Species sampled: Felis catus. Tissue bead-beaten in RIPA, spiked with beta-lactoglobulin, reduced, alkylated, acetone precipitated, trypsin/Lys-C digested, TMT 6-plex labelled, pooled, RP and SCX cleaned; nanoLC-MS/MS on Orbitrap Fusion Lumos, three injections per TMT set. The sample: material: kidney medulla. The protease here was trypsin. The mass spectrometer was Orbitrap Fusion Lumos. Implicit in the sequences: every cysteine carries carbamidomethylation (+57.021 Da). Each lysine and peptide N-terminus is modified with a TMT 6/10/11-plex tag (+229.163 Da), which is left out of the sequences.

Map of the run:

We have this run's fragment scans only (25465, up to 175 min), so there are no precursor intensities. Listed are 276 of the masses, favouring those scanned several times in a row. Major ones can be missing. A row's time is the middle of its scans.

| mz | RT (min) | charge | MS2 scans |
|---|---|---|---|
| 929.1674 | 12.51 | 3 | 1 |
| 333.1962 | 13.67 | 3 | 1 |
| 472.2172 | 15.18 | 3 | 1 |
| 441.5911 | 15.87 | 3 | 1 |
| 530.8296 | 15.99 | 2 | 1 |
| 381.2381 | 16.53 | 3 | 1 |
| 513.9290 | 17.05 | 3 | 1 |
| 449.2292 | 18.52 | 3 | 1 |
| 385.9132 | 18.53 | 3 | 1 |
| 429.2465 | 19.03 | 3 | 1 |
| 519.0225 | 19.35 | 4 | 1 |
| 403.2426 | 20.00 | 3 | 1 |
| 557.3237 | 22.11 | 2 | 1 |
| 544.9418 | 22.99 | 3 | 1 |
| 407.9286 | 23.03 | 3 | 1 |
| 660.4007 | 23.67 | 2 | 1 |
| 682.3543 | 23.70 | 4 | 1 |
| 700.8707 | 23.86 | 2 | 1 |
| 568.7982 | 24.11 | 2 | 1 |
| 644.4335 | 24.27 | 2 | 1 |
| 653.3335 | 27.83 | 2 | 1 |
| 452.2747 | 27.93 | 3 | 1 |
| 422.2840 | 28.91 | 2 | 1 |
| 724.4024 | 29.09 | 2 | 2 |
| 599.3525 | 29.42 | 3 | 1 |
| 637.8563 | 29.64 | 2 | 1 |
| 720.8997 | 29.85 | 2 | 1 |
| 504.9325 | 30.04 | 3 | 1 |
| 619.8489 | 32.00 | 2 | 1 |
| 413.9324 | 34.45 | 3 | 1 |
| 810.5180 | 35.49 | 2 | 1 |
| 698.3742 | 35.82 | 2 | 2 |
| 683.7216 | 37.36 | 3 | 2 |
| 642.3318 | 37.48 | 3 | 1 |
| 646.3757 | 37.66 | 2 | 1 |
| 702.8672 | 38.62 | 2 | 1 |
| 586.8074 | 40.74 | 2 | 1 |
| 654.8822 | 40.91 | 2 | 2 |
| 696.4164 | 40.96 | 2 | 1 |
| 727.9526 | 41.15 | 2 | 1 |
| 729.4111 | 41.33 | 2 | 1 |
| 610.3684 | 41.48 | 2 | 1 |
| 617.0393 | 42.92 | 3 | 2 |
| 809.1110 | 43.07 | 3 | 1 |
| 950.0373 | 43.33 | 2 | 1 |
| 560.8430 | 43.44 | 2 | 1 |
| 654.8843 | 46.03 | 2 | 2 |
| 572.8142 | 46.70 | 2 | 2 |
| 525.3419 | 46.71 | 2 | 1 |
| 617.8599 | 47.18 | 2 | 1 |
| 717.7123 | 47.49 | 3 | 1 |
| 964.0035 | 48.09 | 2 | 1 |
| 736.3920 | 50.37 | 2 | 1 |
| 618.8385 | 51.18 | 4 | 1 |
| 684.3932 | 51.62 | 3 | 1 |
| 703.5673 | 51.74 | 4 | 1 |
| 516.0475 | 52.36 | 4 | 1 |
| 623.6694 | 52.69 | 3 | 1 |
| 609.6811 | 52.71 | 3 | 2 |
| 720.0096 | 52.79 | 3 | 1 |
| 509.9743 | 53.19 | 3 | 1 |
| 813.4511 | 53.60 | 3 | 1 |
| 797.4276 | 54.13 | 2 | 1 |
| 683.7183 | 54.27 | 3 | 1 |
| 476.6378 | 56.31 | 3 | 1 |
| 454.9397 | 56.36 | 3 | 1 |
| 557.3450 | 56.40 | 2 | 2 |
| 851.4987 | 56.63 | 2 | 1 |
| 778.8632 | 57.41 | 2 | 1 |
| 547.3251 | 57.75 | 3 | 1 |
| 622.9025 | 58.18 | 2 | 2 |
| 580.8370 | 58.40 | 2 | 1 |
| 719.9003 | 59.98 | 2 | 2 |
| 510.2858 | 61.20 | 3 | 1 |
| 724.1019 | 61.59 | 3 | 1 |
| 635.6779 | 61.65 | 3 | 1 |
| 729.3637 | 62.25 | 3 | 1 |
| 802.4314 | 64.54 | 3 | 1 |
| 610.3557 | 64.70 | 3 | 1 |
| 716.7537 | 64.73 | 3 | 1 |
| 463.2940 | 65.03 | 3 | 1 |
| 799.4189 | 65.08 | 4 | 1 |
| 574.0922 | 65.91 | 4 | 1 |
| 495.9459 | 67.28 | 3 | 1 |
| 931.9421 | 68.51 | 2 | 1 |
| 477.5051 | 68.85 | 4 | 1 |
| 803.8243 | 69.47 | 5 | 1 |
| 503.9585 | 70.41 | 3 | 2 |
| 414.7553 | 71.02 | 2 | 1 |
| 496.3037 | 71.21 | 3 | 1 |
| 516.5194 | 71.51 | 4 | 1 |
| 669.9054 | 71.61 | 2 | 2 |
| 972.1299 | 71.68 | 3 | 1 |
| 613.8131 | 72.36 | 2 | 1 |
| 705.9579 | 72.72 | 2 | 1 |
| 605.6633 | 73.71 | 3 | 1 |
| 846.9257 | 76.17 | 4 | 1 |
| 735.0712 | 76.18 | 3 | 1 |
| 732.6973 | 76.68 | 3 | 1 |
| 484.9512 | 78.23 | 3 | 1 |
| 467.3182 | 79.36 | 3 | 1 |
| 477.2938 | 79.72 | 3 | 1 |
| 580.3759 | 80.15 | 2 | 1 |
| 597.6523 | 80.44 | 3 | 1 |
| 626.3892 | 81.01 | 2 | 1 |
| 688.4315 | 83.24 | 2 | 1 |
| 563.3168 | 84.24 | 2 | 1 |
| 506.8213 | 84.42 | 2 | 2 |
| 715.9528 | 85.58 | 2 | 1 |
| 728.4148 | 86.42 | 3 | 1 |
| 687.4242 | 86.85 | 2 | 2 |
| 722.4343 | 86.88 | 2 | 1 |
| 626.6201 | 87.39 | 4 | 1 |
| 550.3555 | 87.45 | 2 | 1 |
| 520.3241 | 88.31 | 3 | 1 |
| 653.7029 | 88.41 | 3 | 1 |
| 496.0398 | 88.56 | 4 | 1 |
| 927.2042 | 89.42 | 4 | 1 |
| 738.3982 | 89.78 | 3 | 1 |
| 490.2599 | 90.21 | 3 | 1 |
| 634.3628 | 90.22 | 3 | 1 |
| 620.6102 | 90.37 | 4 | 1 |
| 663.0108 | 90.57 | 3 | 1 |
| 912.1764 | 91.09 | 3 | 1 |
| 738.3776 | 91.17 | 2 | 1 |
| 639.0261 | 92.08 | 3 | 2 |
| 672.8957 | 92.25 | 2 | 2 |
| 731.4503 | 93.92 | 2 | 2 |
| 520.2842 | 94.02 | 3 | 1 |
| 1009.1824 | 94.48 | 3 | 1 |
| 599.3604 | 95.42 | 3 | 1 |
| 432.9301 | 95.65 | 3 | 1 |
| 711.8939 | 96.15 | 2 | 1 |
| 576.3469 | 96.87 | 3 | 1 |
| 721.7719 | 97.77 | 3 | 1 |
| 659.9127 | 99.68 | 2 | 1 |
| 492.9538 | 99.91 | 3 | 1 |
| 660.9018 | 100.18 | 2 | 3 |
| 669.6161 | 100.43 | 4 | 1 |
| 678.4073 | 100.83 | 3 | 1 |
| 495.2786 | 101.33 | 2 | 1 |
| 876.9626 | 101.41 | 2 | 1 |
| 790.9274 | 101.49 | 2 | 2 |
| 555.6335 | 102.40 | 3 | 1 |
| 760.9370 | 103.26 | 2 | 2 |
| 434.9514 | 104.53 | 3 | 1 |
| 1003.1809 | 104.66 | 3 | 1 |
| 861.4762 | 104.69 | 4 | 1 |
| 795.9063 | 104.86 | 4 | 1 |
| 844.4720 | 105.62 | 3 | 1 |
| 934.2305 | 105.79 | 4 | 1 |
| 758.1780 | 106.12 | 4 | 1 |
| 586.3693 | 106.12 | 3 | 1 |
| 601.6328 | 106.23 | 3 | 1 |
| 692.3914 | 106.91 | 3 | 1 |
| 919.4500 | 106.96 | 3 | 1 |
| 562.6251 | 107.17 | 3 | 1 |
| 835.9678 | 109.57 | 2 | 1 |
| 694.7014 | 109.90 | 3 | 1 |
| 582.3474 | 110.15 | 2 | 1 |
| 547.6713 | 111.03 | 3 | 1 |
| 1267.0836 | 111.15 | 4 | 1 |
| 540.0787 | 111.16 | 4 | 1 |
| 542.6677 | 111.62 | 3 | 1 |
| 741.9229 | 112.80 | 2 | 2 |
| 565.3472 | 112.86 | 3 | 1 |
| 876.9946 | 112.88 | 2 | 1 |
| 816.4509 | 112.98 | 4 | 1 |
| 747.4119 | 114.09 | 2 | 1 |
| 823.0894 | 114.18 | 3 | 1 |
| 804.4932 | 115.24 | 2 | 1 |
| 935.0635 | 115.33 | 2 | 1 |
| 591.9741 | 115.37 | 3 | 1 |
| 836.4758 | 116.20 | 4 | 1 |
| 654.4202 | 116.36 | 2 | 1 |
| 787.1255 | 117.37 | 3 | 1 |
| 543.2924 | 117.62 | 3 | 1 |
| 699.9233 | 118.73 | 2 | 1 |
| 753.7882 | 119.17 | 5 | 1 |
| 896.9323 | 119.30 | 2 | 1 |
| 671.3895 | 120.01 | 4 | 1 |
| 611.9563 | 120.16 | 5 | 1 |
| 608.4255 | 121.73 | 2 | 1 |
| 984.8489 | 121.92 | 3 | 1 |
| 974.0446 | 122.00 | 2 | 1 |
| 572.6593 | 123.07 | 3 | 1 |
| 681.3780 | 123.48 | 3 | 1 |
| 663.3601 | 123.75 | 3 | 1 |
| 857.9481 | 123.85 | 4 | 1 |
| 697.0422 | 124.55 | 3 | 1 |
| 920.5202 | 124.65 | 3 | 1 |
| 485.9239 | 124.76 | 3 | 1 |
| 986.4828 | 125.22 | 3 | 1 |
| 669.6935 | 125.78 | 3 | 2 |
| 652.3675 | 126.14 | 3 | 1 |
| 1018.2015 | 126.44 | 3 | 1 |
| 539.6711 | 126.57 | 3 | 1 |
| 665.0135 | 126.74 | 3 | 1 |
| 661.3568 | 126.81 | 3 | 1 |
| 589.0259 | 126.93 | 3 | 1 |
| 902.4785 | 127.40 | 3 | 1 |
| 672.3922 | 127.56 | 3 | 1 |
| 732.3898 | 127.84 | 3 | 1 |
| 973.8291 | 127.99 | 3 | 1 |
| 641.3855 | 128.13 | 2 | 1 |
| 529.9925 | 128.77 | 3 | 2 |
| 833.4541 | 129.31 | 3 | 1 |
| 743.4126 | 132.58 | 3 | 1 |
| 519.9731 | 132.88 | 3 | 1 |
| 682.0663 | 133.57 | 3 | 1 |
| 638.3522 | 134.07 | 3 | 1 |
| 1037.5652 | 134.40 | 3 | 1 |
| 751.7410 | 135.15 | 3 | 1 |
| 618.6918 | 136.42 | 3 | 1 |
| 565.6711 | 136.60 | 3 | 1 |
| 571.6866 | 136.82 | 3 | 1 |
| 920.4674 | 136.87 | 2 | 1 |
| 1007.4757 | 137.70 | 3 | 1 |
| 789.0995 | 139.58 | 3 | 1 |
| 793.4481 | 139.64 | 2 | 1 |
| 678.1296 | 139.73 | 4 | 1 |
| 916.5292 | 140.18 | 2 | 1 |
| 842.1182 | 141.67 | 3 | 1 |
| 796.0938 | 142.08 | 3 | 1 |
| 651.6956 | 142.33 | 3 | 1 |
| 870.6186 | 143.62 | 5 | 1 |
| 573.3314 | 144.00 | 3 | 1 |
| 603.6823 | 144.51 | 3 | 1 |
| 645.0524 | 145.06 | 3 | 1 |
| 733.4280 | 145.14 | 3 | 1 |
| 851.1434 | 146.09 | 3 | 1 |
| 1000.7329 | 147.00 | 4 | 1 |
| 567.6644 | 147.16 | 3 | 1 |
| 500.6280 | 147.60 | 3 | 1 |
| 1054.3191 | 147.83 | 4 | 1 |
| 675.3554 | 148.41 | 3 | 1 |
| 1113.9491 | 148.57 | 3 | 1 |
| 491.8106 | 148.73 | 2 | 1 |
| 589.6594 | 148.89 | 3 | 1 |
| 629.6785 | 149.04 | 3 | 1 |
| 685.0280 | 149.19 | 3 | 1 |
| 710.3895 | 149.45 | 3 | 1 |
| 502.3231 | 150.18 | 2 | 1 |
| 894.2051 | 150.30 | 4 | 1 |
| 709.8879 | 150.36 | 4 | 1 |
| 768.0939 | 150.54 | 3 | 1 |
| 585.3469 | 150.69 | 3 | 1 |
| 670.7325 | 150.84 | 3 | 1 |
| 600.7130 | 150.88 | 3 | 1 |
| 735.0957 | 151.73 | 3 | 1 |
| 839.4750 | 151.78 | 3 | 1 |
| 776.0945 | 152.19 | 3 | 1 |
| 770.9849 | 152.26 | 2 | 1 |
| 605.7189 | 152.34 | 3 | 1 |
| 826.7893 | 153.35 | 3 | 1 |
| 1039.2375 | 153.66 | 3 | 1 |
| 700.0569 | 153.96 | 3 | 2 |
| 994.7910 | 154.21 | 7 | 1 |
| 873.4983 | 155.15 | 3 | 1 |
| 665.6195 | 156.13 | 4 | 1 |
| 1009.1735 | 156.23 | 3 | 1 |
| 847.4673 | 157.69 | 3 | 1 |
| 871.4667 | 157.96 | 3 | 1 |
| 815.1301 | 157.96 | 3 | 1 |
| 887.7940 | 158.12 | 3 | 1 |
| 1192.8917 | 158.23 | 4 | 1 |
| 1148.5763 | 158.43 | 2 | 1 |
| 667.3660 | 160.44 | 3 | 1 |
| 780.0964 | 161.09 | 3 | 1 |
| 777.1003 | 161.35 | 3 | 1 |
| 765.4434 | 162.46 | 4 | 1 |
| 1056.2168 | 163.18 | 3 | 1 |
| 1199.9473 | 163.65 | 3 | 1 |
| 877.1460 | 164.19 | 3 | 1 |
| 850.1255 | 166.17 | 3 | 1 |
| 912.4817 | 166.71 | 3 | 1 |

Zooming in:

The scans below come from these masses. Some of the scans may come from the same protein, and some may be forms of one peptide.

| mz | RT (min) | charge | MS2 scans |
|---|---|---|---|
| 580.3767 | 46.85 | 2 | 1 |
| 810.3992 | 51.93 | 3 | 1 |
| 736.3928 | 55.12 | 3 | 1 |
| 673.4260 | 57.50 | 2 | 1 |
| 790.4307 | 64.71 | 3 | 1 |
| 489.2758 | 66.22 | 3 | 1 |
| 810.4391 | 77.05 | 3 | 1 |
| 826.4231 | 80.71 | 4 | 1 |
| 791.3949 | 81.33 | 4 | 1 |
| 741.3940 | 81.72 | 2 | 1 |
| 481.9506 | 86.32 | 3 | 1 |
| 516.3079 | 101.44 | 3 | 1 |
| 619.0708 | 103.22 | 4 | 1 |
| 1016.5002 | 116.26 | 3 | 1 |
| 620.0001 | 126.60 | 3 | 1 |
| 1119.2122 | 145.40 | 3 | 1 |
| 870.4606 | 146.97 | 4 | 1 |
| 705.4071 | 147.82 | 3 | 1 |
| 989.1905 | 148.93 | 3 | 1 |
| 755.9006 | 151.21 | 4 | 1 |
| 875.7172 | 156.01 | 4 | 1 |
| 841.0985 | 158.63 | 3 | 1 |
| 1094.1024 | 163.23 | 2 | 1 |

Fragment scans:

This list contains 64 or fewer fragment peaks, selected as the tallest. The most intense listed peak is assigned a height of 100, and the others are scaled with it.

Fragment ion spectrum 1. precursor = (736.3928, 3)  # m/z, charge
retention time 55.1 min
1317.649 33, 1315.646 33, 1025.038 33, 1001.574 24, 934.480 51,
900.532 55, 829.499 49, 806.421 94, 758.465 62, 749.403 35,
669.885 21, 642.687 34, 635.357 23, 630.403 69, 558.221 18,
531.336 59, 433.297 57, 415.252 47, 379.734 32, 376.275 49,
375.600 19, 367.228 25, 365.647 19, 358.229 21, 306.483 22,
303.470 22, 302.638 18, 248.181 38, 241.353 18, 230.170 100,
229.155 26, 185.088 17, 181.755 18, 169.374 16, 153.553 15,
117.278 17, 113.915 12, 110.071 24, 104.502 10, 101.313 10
Peak annotations: y1 at 376.28 | y2 at 433.30 | y4 at 635.36 | y6 at 749.40 | y7 at 806.42 | y9 at 934.48 | b3 at 531.34 | b4 at 630.40 | b5 at 758.47 | b6 at 829.50 | b7 at 900.53 | b8 at 1001.57 | tag ion at 230.17
ID: TSIVQAATGGGTGAGGGSN(deam)GK (98%)

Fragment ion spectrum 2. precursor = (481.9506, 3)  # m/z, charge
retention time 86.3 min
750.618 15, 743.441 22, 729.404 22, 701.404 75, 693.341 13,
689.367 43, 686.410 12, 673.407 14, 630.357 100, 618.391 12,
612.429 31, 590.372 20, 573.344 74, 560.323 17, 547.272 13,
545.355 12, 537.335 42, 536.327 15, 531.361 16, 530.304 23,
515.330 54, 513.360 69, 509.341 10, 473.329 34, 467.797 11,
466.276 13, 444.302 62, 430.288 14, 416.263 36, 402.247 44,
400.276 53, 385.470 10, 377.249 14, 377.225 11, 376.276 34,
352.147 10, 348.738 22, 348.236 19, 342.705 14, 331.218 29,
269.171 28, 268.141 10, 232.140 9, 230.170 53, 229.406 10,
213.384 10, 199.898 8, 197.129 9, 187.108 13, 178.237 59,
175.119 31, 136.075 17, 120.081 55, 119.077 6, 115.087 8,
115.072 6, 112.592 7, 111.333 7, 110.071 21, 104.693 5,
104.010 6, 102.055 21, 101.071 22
Peak annotations: y1 at 175.12 | y3 at 416.26 | y4 at 515.33 | y5 at 630.36 | y6 at 743.44 | b1 at 331.22 | b2 at 444.30 | b3 at 573.34 | b4 at 701.40 | a3 at 545.36 | a4 at 673.41 | imm. Q at 101.07 | imm. E at 102.06 | tag ion at 230.17
ID: TLEQIDVIQR (99%)

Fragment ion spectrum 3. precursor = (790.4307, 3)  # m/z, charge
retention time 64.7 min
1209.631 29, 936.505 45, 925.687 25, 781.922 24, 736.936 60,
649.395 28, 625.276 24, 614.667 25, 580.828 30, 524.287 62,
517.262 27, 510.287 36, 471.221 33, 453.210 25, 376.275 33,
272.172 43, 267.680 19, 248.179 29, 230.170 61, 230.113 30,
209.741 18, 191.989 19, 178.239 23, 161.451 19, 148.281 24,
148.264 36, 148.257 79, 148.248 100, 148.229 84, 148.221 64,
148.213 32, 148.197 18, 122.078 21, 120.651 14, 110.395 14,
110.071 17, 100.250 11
Peak annotations: y1 at 376.28 | y3 at 649.40 | y6 at 936.51 | y9 at 1209.63 | b5++ at 524.29 | b6++ at 580.83 | b10++ at 781.92 | tag ion at 230.17
ID: KGNCEISSVEGTLCK (90%)

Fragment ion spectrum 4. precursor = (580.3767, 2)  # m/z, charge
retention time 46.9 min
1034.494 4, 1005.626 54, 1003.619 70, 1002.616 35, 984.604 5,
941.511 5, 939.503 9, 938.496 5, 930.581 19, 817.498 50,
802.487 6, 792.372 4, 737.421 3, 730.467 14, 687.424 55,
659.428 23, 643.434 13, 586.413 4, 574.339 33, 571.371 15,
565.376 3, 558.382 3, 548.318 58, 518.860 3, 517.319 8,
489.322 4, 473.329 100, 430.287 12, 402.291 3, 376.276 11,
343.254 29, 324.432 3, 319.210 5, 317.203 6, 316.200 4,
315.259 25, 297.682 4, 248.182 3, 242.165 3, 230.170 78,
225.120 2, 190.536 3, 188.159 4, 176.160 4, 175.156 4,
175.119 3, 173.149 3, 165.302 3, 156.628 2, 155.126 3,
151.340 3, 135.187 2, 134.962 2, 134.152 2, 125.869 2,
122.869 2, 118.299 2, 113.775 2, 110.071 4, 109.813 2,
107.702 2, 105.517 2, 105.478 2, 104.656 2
Peak annotations: y1 at 376.28 | y2 at 473.33 | y3 at 586.41 | y4 at 643.43 | y5 at 730.47 | y6 at 817.50 | b1 at 343.25 | b2 at 430.29 | b3 at 517.32 | b4 at 574.34 | b5 at 687.42 | a1 at 315.26 | a2 at 402.29 | a3 at 489.32 | a5 at 659.43 | precursor-H2O++ at 571.37 | tag ion at 230.17
ID: LSSGLPK (70%) or LSSGPLK (5%) or none of these (25%)

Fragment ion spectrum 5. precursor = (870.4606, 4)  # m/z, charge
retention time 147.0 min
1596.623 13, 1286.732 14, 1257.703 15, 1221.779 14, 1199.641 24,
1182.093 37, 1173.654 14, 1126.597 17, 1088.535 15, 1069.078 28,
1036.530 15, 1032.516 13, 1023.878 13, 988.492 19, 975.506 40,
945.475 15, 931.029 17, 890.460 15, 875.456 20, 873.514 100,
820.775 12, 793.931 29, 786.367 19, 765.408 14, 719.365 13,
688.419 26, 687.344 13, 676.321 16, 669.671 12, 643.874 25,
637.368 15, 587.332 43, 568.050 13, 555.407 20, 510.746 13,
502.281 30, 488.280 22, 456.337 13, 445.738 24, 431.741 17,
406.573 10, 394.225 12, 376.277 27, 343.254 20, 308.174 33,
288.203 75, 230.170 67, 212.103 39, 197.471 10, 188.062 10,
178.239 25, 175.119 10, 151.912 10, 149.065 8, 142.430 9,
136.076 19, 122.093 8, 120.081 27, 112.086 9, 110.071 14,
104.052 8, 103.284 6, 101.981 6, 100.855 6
Peak annotations: y1 at 175.12 | y2 at 288.20 | y6++ at 394.23 | y21++ at 1182.09 | b3++ at 308.17 | b5 at 890.46 | b5++ at 445.74 | b6++ at 502.28 | b8 at 1173.65 | b8++ at 587.33 | b9 at 1286.73 | b9++ at 643.87 | b11++ at 765.41 | b12++ at 793.93 | b13++ at 875.46 | b15++ at 975.51 | y19-NH3++ at 1088.54 | imm. R-NH3 at 112.09 | imm. F at 120.08 | imm. Y at 136.08 | tag ion at 230.17
ID: RNDFQLIGIQDGYLSLLQDSGEVREDLR (90%)

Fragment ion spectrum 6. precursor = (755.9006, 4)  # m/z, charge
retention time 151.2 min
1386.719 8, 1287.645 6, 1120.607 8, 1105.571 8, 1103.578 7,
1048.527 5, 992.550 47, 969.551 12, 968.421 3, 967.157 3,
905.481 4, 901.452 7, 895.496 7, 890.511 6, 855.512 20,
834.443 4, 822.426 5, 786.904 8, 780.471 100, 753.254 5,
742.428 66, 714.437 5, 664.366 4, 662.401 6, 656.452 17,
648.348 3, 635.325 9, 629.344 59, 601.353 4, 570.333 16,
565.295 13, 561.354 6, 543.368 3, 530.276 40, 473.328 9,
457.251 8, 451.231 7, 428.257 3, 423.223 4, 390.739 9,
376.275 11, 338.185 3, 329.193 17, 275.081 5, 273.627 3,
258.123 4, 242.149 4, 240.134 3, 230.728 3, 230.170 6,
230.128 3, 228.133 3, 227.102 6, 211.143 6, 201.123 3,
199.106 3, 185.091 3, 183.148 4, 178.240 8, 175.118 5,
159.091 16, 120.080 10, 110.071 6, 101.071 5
Peak annotations: y1 at 175.12 | y3 at 329.19 | y4 at 457.25 | y5 at 570.33 | y7 at 780.47 | y7++ at 390.74 | y8 at 895.50 | y9 at 992.55 | y10 at 1120.61 | b4 at 530.28 | b5 at 629.34 | b6 at 742.43 | b7 at 855.51 | b8 at 969.55 | b11 at 1287.65 | b12 at 1386.72 | y10-NH3 at 1103.58 | a5 at 601.35 | a6 at 714.44 | int PL-CO at 183.15 | int SL at 201.12 | int PL at 211.14 | int IN at 228.13 | int WA-CO at 230.13 | int LQ at 242.15 | int WA at 258.12 | int NC at 275.08 | int PDPL at 423.22 | int PDPLLQ at 664.37 | imm. Q at 101.07 | imm. W at 159.09 | tag ion at 230.17
ID: GGADVIINCTGVWAGSLQPDPLLQPGR (99%)
Probable co-eluting peptide: LTVLPPELGNLDLTGQK (3+, m/z 756.12): y1 at 376.28 | b3 at 543.37 | y3 at 561.35 | b4 at 656.45 | y4 at 662.40 | y6 at 890.51

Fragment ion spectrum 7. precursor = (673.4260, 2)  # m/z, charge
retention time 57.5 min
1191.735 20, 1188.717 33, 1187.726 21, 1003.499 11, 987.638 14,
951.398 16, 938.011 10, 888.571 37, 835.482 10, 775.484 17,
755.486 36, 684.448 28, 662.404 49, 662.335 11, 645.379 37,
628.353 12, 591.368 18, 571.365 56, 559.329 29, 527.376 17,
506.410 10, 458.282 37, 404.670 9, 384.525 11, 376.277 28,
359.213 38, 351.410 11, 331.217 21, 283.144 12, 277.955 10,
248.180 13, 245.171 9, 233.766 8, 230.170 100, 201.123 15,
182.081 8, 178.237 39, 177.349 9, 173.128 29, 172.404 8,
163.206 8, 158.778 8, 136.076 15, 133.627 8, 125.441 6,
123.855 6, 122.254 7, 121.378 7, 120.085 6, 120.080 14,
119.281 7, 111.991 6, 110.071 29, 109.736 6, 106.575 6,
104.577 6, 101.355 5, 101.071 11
Peak annotations: y1 at 376.28 | y3 at 591.37 | y4 at 662.40 | y5 at 775.48 | y6 at 888.57 | y7 at 987.64 | b1 at 359.21 | b2 at 458.28 | b3 at 571.37 | b4 at 684.45 | b5 at 755.49 | y4-NH3 at 645.38 | a1 at 331.22 | imm. Q at 101.07 | tag ion at 230.17
ID: EVLLASQK (99%)

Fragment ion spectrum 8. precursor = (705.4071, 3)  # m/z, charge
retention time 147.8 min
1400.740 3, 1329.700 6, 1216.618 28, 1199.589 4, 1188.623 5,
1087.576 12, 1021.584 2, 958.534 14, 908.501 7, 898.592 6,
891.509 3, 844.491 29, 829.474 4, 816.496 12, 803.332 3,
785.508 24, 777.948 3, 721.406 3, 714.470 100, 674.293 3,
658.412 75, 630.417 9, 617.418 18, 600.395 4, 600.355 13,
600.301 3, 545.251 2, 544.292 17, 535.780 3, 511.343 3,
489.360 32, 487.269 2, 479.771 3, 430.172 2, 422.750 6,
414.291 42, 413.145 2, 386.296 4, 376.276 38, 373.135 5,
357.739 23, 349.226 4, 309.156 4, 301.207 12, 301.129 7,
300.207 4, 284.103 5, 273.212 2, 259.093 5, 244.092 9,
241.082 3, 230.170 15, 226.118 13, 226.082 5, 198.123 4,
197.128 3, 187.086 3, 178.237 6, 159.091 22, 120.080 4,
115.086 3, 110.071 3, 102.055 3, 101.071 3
Peak annotations: y1 at 376.28 | y2 at 489.36 | y3 at 617.42 | y4 at 714.47 | y4++ at 357.74 | y5 at 785.51 | y6 at 898.59 | b1 at 301.21 | b2 at 414.29 | b3 at 511.34 | b4 at 658.41 | b5 at 844.49 | b6 at 958.53 | b7 at 1087.58 | b8 at 1216.62 | b9 at 1329.70 | b10 at 1400.74 | y3-NH3 at 600.40 | y4-NH3++ at 349.23 | b8-NH3 at 1199.59 | a1 at 273.21 | a2 at 386.30 | a4 at 630.42 | a5 at 816.50 | a8 at 1188.62 | int PQ-CO at 198.12 | int NE-H2O at 226.08 | int PQ at 226.12 | int EE-H2O at 241.08 | int NE at 244.09 | int EE at 259.09 | int WN at 301.13 | int NEE at 373.14 | int WNE at 430.17 | int LPFW at 544.29 | int PFWN at 545.25 | int PFWNE at 674.29 | int PFWNEE at 803.33 | imm. Q at 101.07 | imm. E at 102.06 | imm. F at 120.08 | imm. W at 159.09 | tag ion at 230.17
ID: ALPFWNEEIAPQIK (99%)

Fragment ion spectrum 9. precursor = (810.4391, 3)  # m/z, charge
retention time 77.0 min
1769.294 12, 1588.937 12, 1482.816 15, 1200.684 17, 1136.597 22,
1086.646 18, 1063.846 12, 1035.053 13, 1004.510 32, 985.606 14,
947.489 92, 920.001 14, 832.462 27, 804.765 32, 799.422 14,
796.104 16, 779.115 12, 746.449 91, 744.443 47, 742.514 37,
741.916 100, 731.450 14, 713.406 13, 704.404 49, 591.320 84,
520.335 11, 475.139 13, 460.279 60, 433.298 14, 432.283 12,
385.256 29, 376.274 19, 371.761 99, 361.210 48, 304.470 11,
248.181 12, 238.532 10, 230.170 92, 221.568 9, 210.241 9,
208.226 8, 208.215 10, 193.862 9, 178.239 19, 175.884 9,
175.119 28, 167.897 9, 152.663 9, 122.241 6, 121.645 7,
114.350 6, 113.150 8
Peak annotations: y1 at 175.12 | y3 at 385.26 | y4 at 742.51 | y4++ at 371.76 | y7 at 985.61 | y8 at 1086.65 | y9 at 1200.68 | y11++ at 713.41 | y12 at 1482.82 | y12++ at 741.92 | y13++ at 799.42 | y15++ at 920.00 | y17++ at 1035.05 | b1 at 361.21 | b2 at 460.28 | b3 at 591.32 | b4 at 704.40 | b5 at 832.46 | b6 at 947.49 | b7 at 1004.51 | a2 at 432.28 | precursor-NH3+++ at 804.77 | tag ion at 230.17
ID: MVMIQDGPQNTGADKPLR (99%)

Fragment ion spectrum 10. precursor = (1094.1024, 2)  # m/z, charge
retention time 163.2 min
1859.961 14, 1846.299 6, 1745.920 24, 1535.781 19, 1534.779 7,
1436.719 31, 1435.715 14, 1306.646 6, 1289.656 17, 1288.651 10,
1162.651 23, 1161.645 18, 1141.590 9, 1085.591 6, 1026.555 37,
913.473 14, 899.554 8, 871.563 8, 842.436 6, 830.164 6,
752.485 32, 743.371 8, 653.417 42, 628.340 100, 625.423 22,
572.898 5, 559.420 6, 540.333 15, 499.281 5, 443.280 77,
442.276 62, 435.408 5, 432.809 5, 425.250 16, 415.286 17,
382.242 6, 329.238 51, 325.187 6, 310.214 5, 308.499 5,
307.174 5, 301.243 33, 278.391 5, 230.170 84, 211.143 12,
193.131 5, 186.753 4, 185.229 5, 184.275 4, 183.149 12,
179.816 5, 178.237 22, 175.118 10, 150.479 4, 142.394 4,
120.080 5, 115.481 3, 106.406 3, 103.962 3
Peak annotations: y1 at 175.12 | y4 at 442.28 | y6 at 628.34 | y7 at 743.37 | y8 at 842.44 | y9 at 913.47 | y10 at 1026.56 | y11 at 1141.59 | y12 at 1288.65 | y13 at 1435.72 | y14 at 1534.78 | b1 at 329.24 | b2 at 443.28 | b3 at 540.33 | b4 at 653.42 | b5 at 752.49 | b6 at 899.55 | b8 at 1161.65 | b14 at 1745.92 | y4-NH3 at 425.25 | a1 at 301.24 | a2 at 415.29 | a4 at 625.42 | a6 at 871.56 | precursor-NH3++ at 1085.59 | int PI-CO at 183.15 | int PI at 211.14 | int PIV at 310.21 | int NPI at 325.19 | imm. F at 120.08 | tag ion at 230.17 | b8 iso1 at 1162.65
ID: VNPIVFFDIAVDGEPLGR (99%)

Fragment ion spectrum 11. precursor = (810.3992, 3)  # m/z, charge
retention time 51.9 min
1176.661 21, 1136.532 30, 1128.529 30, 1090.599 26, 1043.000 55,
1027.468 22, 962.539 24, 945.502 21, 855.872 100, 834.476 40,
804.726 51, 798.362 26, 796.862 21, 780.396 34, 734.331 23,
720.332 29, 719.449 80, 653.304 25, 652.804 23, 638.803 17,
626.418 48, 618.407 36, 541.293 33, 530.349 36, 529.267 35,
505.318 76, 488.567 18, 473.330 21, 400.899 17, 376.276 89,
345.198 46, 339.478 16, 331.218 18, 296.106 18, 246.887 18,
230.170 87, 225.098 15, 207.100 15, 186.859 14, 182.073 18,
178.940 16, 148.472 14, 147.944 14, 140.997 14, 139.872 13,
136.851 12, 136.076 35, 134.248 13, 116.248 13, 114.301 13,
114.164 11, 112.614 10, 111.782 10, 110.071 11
Peak annotations: y1 at 376.28 | y2 at 505.32 | y3 at 618.41 | y4 at 719.45 | y5 at 834.48 | y6 at 962.54 | y15++ at 1043.00 | b1 at 345.20 | b7++ at 529.27 | b9++ at 652.80 | b10++ at 734.33 | b11++ at 798.36 | b12++ at 855.87 | b15++ at 1027.47 | y6-NH3 at 945.50 | b3-NH3 at 541.29 | precursor-NH3+++ at 804.73 | imm. Y at 136.08 | tag ion at 230.17 | b9++ iso1 at 653.30
ID: DGRPLCESCYQDTLEK (99%)

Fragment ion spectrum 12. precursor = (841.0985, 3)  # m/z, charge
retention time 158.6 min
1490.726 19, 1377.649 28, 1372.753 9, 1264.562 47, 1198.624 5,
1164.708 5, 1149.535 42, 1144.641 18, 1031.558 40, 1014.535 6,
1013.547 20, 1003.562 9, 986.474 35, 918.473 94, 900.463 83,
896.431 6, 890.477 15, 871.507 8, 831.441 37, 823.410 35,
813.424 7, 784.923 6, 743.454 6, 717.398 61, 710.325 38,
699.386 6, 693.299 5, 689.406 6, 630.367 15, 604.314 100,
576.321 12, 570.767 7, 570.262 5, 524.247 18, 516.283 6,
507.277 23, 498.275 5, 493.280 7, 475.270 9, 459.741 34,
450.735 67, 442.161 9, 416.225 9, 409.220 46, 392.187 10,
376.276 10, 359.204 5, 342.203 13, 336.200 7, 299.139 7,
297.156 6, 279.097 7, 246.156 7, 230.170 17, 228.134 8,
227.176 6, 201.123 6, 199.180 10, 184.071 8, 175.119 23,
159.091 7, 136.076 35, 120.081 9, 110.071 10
Peak annotations: y1 at 175.12 | y2 at 246.16 | y3 at 409.22 | y4 at 524.25 | y5 at 710.33 | y6 at 823.41 | y7 at 986.47 | y8 at 1149.54 | y9 at 1264.56 | y10 at 1377.65 | y11 at 1490.73 | b3 at 475.27 | b4 at 604.31 | b5 at 717.40 | b6 at 831.44 | b7 at 918.47 | b8 at 1031.56 | b9 at 1144.64 | b11 at 1372.75 | y5-NH3 at 693.30 | b5-H2O at 699.39 | b6-H2O at 813.42 | b7-H2O at 900.46 | b8-H2O at 1013.55 | b8-NH3 at 1014.54 | a4 at 576.32 | a5 at 689.41 | a7 at 890.48 | a8 at 1003.56 | int IL-CO at 199.18 | int SI at 201.12 | int IL at 227.18 | int IN at 228.13 | int DY at 279.10 | int LLD at 342.20 | int DYY at 442.16 | imm. Y at 136.08 | imm. W at 159.09 | tag ion at 230.17
ID: TSGEINSILLDYYLWDYAR (99%)

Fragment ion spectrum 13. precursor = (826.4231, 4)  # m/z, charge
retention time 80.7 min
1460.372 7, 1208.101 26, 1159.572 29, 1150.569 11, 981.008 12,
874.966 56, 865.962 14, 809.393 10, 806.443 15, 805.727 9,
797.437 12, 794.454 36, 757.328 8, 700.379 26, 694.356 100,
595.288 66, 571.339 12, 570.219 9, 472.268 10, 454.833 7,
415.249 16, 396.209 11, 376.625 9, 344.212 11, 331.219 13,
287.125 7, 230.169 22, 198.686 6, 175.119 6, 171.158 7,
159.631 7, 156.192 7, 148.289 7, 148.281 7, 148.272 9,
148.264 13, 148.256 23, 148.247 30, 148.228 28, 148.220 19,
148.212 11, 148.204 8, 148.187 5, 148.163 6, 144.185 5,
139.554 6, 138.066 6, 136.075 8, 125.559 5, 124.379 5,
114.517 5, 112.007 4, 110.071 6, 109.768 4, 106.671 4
Peak annotations: y1 at 175.12 | y2 at 331.22 | y11++ at 806.44 | y12++ at 874.97 | y14++ at 981.01 | y17++ at 1159.57 | y18++ at 1208.10 | y18+++ at 805.73 | b3 at 595.29 | b4 at 694.36 | y11-H2O++ at 797.44 | y12-H2O++ at 865.96 | y17-H2O++ at 1150.57 | int PMEPD at 570.22 | int PDHPFY at 757.33 | imm. H at 110.07 | imm. Y at 136.08 | tag ion at 230.17
ID: SYDVPPPPMEPDHPFYSNISKDRR (90%)

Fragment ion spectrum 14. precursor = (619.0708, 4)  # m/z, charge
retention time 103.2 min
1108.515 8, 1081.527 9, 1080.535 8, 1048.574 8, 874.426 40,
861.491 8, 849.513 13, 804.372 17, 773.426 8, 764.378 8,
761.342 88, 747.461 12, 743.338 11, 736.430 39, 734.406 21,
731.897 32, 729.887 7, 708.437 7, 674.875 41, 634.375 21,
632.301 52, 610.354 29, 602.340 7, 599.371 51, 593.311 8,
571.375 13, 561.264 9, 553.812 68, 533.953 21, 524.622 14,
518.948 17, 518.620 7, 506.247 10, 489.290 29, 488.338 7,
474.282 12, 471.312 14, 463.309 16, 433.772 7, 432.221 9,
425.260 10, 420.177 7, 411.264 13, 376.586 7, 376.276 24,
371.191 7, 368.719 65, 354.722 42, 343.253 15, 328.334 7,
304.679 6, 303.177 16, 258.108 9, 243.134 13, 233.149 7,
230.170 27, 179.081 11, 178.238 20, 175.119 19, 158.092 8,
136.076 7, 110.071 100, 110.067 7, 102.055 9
Peak annotations: y1 at 175.12 | y3 at 303.18 | y4 at 432.22 | y5 at 561.26 | y6 at 632.30 | y7 at 761.34 | y8 at 874.43 | y9++ at 506.25 | b1 at 343.25 | b2 at 471.31 | b3 at 599.37 | b4 at 736.43 | b4++ at 368.72 | b5 at 849.51 | b5++ at 425.26 | b6++ at 489.29 | b7++ at 553.81 | b8++ at 610.35 | b9++ at 674.88 | b10++ at 731.90 | b11+++ at 533.95 | y1-NH3 at 158.09 | y7-H2O at 743.34 | y14-NH3++ at 804.37 | a3 at 571.38 | a4 at 708.44 | int EL at 243.13 | int QE at 258.11 | int IQE at 371.19 | imm. E at 102.06 | imm. H at 110.07 | tag ion at 230.17
ID: LQQHIQELENHLEAEEGAR (99%)

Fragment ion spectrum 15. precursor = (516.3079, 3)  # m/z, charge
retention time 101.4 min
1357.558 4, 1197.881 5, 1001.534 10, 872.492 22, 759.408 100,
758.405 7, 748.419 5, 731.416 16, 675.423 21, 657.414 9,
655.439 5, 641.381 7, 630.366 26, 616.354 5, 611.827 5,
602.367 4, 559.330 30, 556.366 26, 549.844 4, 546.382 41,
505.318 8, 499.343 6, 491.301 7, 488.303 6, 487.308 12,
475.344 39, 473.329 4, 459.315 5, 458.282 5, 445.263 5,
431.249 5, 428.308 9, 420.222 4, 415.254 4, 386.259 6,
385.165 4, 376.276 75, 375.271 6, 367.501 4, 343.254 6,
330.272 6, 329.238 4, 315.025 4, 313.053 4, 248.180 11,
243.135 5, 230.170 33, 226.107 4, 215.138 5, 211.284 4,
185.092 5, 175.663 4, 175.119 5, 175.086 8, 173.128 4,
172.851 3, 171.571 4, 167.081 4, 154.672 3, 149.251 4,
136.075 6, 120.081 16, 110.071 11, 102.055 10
Peak annotations: y1 at 376.28 | y2 at 475.34 | y3 at 546.38 | y4 at 675.42 | b1 at 343.25 | b3 at 559.33 | b4 at 630.37 | b5 at 759.41 | b6 at 872.49 | b7 at 1001.53 | y4-H2O at 657.41 | a4 at 602.37 | a5 at 731.42 | int EL-CO at 215.14 | int EL at 243.14 | imm. E at 102.06 | tag ion at 230.17
ID: ITDAELEAVK (99%)

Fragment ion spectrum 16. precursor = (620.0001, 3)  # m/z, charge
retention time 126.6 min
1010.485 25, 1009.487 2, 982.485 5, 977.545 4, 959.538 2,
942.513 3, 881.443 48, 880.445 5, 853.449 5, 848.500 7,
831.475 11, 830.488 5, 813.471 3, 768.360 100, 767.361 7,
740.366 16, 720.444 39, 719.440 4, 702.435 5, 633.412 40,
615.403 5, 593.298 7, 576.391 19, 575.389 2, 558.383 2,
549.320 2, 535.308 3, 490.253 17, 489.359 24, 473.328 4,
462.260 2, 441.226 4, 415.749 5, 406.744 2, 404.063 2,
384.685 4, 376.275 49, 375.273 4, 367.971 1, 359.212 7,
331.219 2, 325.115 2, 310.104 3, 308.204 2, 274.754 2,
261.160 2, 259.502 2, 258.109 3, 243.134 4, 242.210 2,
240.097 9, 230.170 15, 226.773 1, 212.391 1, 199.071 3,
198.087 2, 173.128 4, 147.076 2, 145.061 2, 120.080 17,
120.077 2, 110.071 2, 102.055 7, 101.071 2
Peak annotations: y1 at 376.28 | y2 at 489.36 | y3 at 576.39 | y4 at 633.41 | y5 at 720.44 | y6 at 848.50 | y7 at 977.55 | b1 at 359.21 | b2 at 490.25 | b4 at 768.36 | b5 at 881.44 | b6 at 1010.49 | y3-H2O at 558.38 | y4-H2O at 615.40 | y4-H2O++ at 308.20 | y5-H2O at 702.44 | y6-H2O at 830.49 | y6-NH3 at 831.48 | y6-H2O++ at 415.75 | y7-H2O at 959.54 | a1 at 331.22 | a2 at 462.26 | a3 at 593.30 | a4 at 740.37 | a5 at 853.45 | a6 at 982.49 | int SG at 145.06 | int EQ-H2O at 240.10 | int LE at 243.13 | int EQ at 258.11 | int FL at 261.16 | imm. Q at 101.07 | imm. E at 102.06 | imm. F at 120.08 | tag ion at 230.17
ID: EMMFLEQSGSLK (99%)

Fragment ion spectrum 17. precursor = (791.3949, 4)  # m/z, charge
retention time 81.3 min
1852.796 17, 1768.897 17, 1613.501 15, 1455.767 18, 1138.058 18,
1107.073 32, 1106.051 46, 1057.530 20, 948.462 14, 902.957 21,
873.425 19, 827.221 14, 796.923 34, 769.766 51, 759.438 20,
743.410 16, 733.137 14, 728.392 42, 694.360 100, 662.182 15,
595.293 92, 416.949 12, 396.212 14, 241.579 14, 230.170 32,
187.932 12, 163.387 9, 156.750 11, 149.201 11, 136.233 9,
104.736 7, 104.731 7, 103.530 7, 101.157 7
Relative to scan 13, this peptide measures about 140.11 Da lighter. The peaks in common include that scan's b3 and b4. Moved by the same mass, divided by the ion's charge: that scan's y18++ to 1138.06 (y17++ here).
Peak annotations: y10 at 1455.77 | y10++ at 728.39 | y11++ at 796.92 | y13++ at 902.96 | y17++ at 1138.06 | b3 at 595.29 | b4 at 694.36 | y17-CH4SO++ at 1106.05 | tag ion at 230.17
ID: SYDVPPPPM(ox)EPDHPFYSNISKDR (90%)

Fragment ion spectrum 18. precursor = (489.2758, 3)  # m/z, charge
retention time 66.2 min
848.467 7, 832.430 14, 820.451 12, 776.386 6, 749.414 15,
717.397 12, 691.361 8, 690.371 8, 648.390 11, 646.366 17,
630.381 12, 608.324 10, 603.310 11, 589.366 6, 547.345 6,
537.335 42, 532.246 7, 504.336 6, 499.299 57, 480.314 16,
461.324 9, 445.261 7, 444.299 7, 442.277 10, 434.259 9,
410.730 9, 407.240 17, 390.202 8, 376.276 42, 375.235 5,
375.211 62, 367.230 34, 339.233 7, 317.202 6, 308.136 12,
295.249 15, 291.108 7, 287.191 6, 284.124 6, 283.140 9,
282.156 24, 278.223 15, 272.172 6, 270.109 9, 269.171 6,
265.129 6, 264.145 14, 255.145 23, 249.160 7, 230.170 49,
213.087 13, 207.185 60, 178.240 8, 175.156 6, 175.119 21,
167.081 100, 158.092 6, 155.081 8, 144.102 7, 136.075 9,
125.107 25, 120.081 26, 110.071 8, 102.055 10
Peak annotations: y1 at 175.12 | y2 at 272.17 | y4 at 442.28 | y5 at 499.30 | y6 at 646.37 | y7 at 717.40 | y8 at 832.43 | b1 at 367.23 | b2 at 480.31 | b3 at 537.34 | b3++ at 269.17 | b5 at 749.41 | b5++ at 375.21 | b6 at 820.45 | b6++ at 410.73 | y1-NH3 at 158.09 | y2-NH3 at 255.15 | a1 at 339.23 | int GPD at 270.11 | int PDA at 284.12 | imm. H at 110.07 | imm. F at 120.08 | tag ion at 230.17
ID: HLGPDAFGGLPR (99%)

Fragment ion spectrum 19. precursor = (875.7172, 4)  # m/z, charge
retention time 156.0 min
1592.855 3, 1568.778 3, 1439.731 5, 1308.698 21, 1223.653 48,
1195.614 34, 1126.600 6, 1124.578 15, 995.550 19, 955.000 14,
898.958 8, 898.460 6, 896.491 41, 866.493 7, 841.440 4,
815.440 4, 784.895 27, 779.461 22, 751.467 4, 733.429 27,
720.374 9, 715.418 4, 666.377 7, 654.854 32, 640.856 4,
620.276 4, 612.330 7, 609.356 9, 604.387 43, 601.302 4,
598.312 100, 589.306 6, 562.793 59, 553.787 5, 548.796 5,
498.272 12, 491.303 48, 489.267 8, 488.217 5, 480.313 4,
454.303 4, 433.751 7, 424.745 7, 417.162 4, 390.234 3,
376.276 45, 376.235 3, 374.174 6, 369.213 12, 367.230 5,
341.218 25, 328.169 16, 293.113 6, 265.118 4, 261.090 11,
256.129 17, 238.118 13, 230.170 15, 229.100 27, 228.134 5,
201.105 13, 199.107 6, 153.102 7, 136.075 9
Peak annotations: y1 at 376.28 | y2 at 491.30 | y3 at 604.39 | y4 at 733.43 | y5 at 896.49 | y7 at 1126.60 | y8 at 1223.65 | y8++ at 612.33 | b1 at 367.23 | b2 at 480.31 | b3 at 609.36 | b4 at 666.38 | b5 at 779.46 | b5++ at 390.23 | b6 at 866.49 | b6++ at 433.75 | b7++ at 498.27 | b8 at 1124.58 | b8++ at 562.79 | b9 at 1195.61 | b9++ at 598.31 | b10 at 1308.70 | b10++ at 654.85 | b11 at 1439.73 | b11++ at 720.37 | b12 at 1568.78 | b12++ at 784.90 | b13++ at 841.44 | b14++ at 898.46 | b15++ at 955.00 | y4-H2O at 715.42 | b6-H2O++ at 424.75 | b7-H2O++ at 489.27 | b8-H2O++ at 553.79 | b9-H2O++ at 589.31 | a5 at 751.47 | int PT at 199.11 | int PM-CO at 201.11 | int LN at 228.13 | int PM at 229.10 | int PTG-H2O at 238.12 | int PTG at 256.13 | int ME at 261.09 | int YE-CO at 265.12 | int YE at 293.11 | int PMV at 328.17 | int LNL at 341.22 | int LPTG at 369.21 | int IME at 374.17 | int SEEA at 417.16 | int MELN at 488.22 | int PMVYE at 620.28 | imm. Y at 136.08 | tag ion at 230.17 | b14++ iso1 at 898.96
ID: HLEGLSEEAIMELNLPTGIPMVYELDK (99%)

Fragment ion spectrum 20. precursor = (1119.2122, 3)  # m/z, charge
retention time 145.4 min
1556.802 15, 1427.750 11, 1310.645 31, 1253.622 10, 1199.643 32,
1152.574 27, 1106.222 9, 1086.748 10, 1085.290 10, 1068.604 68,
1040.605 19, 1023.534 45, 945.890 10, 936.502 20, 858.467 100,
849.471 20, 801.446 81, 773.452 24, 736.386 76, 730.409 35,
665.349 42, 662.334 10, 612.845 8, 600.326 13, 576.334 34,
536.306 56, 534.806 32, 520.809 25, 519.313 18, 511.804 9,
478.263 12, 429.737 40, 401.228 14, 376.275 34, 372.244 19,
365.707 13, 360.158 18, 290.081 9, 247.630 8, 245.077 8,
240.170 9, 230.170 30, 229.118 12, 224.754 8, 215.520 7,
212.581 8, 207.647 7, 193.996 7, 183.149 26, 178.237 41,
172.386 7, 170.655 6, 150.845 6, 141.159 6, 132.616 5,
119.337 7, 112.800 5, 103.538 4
Peak annotations: y1 at 376.28 | y2 at 536.31 | y3 at 665.35 | y4 at 736.39 | y5 at 849.47 | y6 at 936.50 | y7 at 1023.53 | y8 at 1152.57 | y9 at 1253.62 | y10 at 1310.65 | b2 at 372.24 | b3 at 519.31 | b4 at 576.33 | b6 at 730.41 | b7 at 801.45 | b8 at 858.47 | b10 at 1068.60 | b11 at 1199.64 | b13 at 1427.75 | b14 at 1556.80 | a7 at 773.45 | a10 at 1040.61 | int LD at 229.12 | int DE at 245.08 | int EC at 290.08 | int MLD at 360.16 | tag ion at 230.17
ID: AAFGPGAGPIMLDEVECTGTESSLAECK (99%)

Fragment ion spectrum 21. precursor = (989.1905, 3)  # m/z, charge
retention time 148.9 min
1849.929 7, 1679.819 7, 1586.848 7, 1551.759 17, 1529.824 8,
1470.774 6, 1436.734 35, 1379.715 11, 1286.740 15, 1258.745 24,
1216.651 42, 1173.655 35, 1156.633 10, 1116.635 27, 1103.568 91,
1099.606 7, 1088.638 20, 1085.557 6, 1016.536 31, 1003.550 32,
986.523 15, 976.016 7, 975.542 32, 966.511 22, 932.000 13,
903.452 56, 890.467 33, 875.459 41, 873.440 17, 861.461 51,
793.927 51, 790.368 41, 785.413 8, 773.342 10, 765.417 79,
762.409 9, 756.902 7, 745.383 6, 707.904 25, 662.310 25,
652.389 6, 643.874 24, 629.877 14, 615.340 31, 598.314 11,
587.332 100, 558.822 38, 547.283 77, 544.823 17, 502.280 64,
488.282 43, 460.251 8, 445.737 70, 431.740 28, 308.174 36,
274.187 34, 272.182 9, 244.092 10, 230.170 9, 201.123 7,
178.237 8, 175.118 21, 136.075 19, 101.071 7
Against scan 5, this peptide measures about 513.26 Da lighter. Recurring here: that scan's b8, b8++, b9, b9++, b11++, b12++, b13++ and y1.
Peak annotations: y1 at 175.12 | y2 at 274.19 | y4 at 460.25 | y5 at 547.28 | y6 at 662.31 | y7 at 790.37 | y8 at 903.45 | y9 at 1016.54 | y10 at 1103.57 | y11 at 1216.65 | y12 at 1379.72 | y13 at 1436.73 | y14 at 1551.76 | y15 at 1679.82 | y17 at 1849.93 | b3 at 615.34 | b3++ at 308.17 | b4 at 762.41 | b5 at 890.47 | b5++ at 445.74 | b6 at 1003.55 | b6++ at 502.28 | b7 at 1116.64 | b7++ at 558.82 | b8 at 1173.66 | b8++ at 587.33 | b9 at 1286.74 | b9++ at 643.87 | b10++ at 707.90 | b11 at 1529.82 | b11++ at 765.42 | b12 at 1586.85 | b12++ at 793.93 | b13++ at 875.46 | b14++ at 932.00 | y7-NH3 at 773.34 | y10-H2O at 1085.56 | b3-NH3 at 598.31 | b4-NH3 at 745.38 | b5-NH3 at 873.44 | b6-NH3 at 986.52 | b7-NH3 at 1099.61 | b8-NH3 at 1156.63 | b11-NH3++ at 756.90 | b12-NH3++ at 785.41 | b15-H2O++ at 966.51 | a7 at 1088.64 | a9 at 1258.75 | int LS at 201.12 | int QD at 244.09 | imm. Q at 101.07 | imm. Y at 136.08 | tag ion at 230.17
ID: RNDFQLIGIQDGYLSLLQDSGEVR (99%)

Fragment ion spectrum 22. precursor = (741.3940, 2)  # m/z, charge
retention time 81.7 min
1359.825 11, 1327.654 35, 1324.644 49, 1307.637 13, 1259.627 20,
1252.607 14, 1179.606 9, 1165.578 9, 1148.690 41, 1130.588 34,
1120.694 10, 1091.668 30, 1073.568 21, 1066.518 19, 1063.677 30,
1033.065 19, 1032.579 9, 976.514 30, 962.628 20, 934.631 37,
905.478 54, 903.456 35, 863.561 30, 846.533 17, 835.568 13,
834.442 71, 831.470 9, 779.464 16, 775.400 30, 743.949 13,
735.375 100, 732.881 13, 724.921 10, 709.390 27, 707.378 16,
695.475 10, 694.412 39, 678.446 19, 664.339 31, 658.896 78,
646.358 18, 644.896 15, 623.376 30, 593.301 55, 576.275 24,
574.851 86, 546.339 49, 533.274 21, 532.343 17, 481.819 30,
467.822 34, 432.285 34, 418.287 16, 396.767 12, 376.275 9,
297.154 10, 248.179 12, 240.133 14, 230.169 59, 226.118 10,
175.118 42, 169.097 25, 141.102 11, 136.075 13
Peak annotations: y1 at 175.12 | y5 at 707.38 | y9 at 1165.58 | b3 at 533.27 | b4 at 646.36 | b5 at 775.40 | b6 at 903.46 | b7 at 1066.52 | b8 at 1179.61 | precursor-NH3++ at 732.88 | imm. Y at 136.08 | tag ion at 230.17
ID: SSELEQYLQR (90%)

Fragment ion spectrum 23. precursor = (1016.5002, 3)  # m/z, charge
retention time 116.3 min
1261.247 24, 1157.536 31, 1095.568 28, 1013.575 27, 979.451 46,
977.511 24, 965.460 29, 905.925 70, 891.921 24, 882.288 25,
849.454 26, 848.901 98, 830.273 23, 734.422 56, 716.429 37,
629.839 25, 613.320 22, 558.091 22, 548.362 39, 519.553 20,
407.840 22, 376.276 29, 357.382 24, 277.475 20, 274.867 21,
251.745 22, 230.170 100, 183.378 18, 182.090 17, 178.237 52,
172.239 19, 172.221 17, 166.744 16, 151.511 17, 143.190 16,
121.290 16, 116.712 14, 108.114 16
Peak annotations: y1 at 376.28 | y3 at 548.36 | y5 at 734.42 | y6 at 849.45 | y7 at 977.51 | b9++ at 629.84 | b12++ at 848.90 | b13++ at 905.93 | b14++ at 979.45 | b17++ at 1157.54 | b4-NH3 at 716.43 | tag ion at 230.17
ID: ISFRPGNQECYDNFLQN(deam)GETAK (90%)

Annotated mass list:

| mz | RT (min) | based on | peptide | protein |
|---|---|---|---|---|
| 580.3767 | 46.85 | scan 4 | LSSGLPK (uncertain) | - |
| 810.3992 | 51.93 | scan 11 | DGRPLCESCYQDTLEK | FBLIM1 |
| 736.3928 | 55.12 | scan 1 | TSIVQAATGGGTGAGGGSN(deam)GK | PDLIM7 |
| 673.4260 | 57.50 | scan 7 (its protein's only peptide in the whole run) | EVLLASQK | MRPS16 (rests on one peptide) |
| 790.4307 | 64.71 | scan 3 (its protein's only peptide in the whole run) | KGNCEISSVEGTLCK | LY75 (rests on one peptide) |
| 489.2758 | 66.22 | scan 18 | HLGPDAFGGLPR | CPN2 |
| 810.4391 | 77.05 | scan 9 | MVMIQDGPQNTGADKPLR | FUBP1 |
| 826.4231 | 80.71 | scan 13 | SYDVPPPPMEPDHPFYSNISKDRR | PGAM1 |
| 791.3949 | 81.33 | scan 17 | SYDVPPPPM(ox)EPDHPFYSNISKDR | PGAM1 |
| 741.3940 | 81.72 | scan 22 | SSELEQYLQR | SWAP70 |
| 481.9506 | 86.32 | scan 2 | TLEQIDVIQR | DPEP1 |
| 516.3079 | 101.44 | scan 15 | ITDAELEAVK | SLC12A1 |
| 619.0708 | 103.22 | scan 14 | LQQHIQELENHLEAEEGAR | MYH14 |
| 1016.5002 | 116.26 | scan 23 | ISFRPGNQECYDNFLQN(deam)GETAK | SLC12A1 |
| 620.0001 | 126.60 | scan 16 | EMMFLEQSGSLK | CRYL1 |
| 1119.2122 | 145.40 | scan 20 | AAFGPGAGPIMLDEVECTGTESSLAECK | LGALS3BP |
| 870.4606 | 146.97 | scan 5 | RNDFQLIGIQDGYLSLLQDSGEVREDLR | EIF5A |
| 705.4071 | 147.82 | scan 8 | ALPFWNEEIAPQIK | a variant or close relative of PGAM1 |
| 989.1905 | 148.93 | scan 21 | RNDFQLIGIQDGYLSLLQDSGEVR | EIF5A |
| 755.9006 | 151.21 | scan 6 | GGADVIINCTGVWAGSLQPDPLLQPGR | DAO |
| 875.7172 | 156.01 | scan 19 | HLEGLSEEAIMELNLPTGIPMVYELDK | PGAM1 |
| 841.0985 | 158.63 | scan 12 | TSGEINSILLDYYLWDYAR | C9orf64 |
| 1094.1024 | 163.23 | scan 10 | VNPIVFFDIAVDGEPLGR | PPIA |

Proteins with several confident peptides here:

- Scans 5 and 21: 2 peptides of Eukaryotic translation initiation factor 5A (EIF5A, A0ABI7XWN2). These scans cover residues 134-161 of its 202 residues.
- Scans 8, 13, 17 and 19: 4 peptides of Phosphoglycerate mutase (PGAM1, A0ABI7Y6N8) or of its close relatives.
- Scans 15 and 23: 2 peptides of Solute carrier family 12 member 1 (SLC12A1, A0ABI7XXG8). These scans cover residues 60-81 and 1054-1063 of its 1132 residues.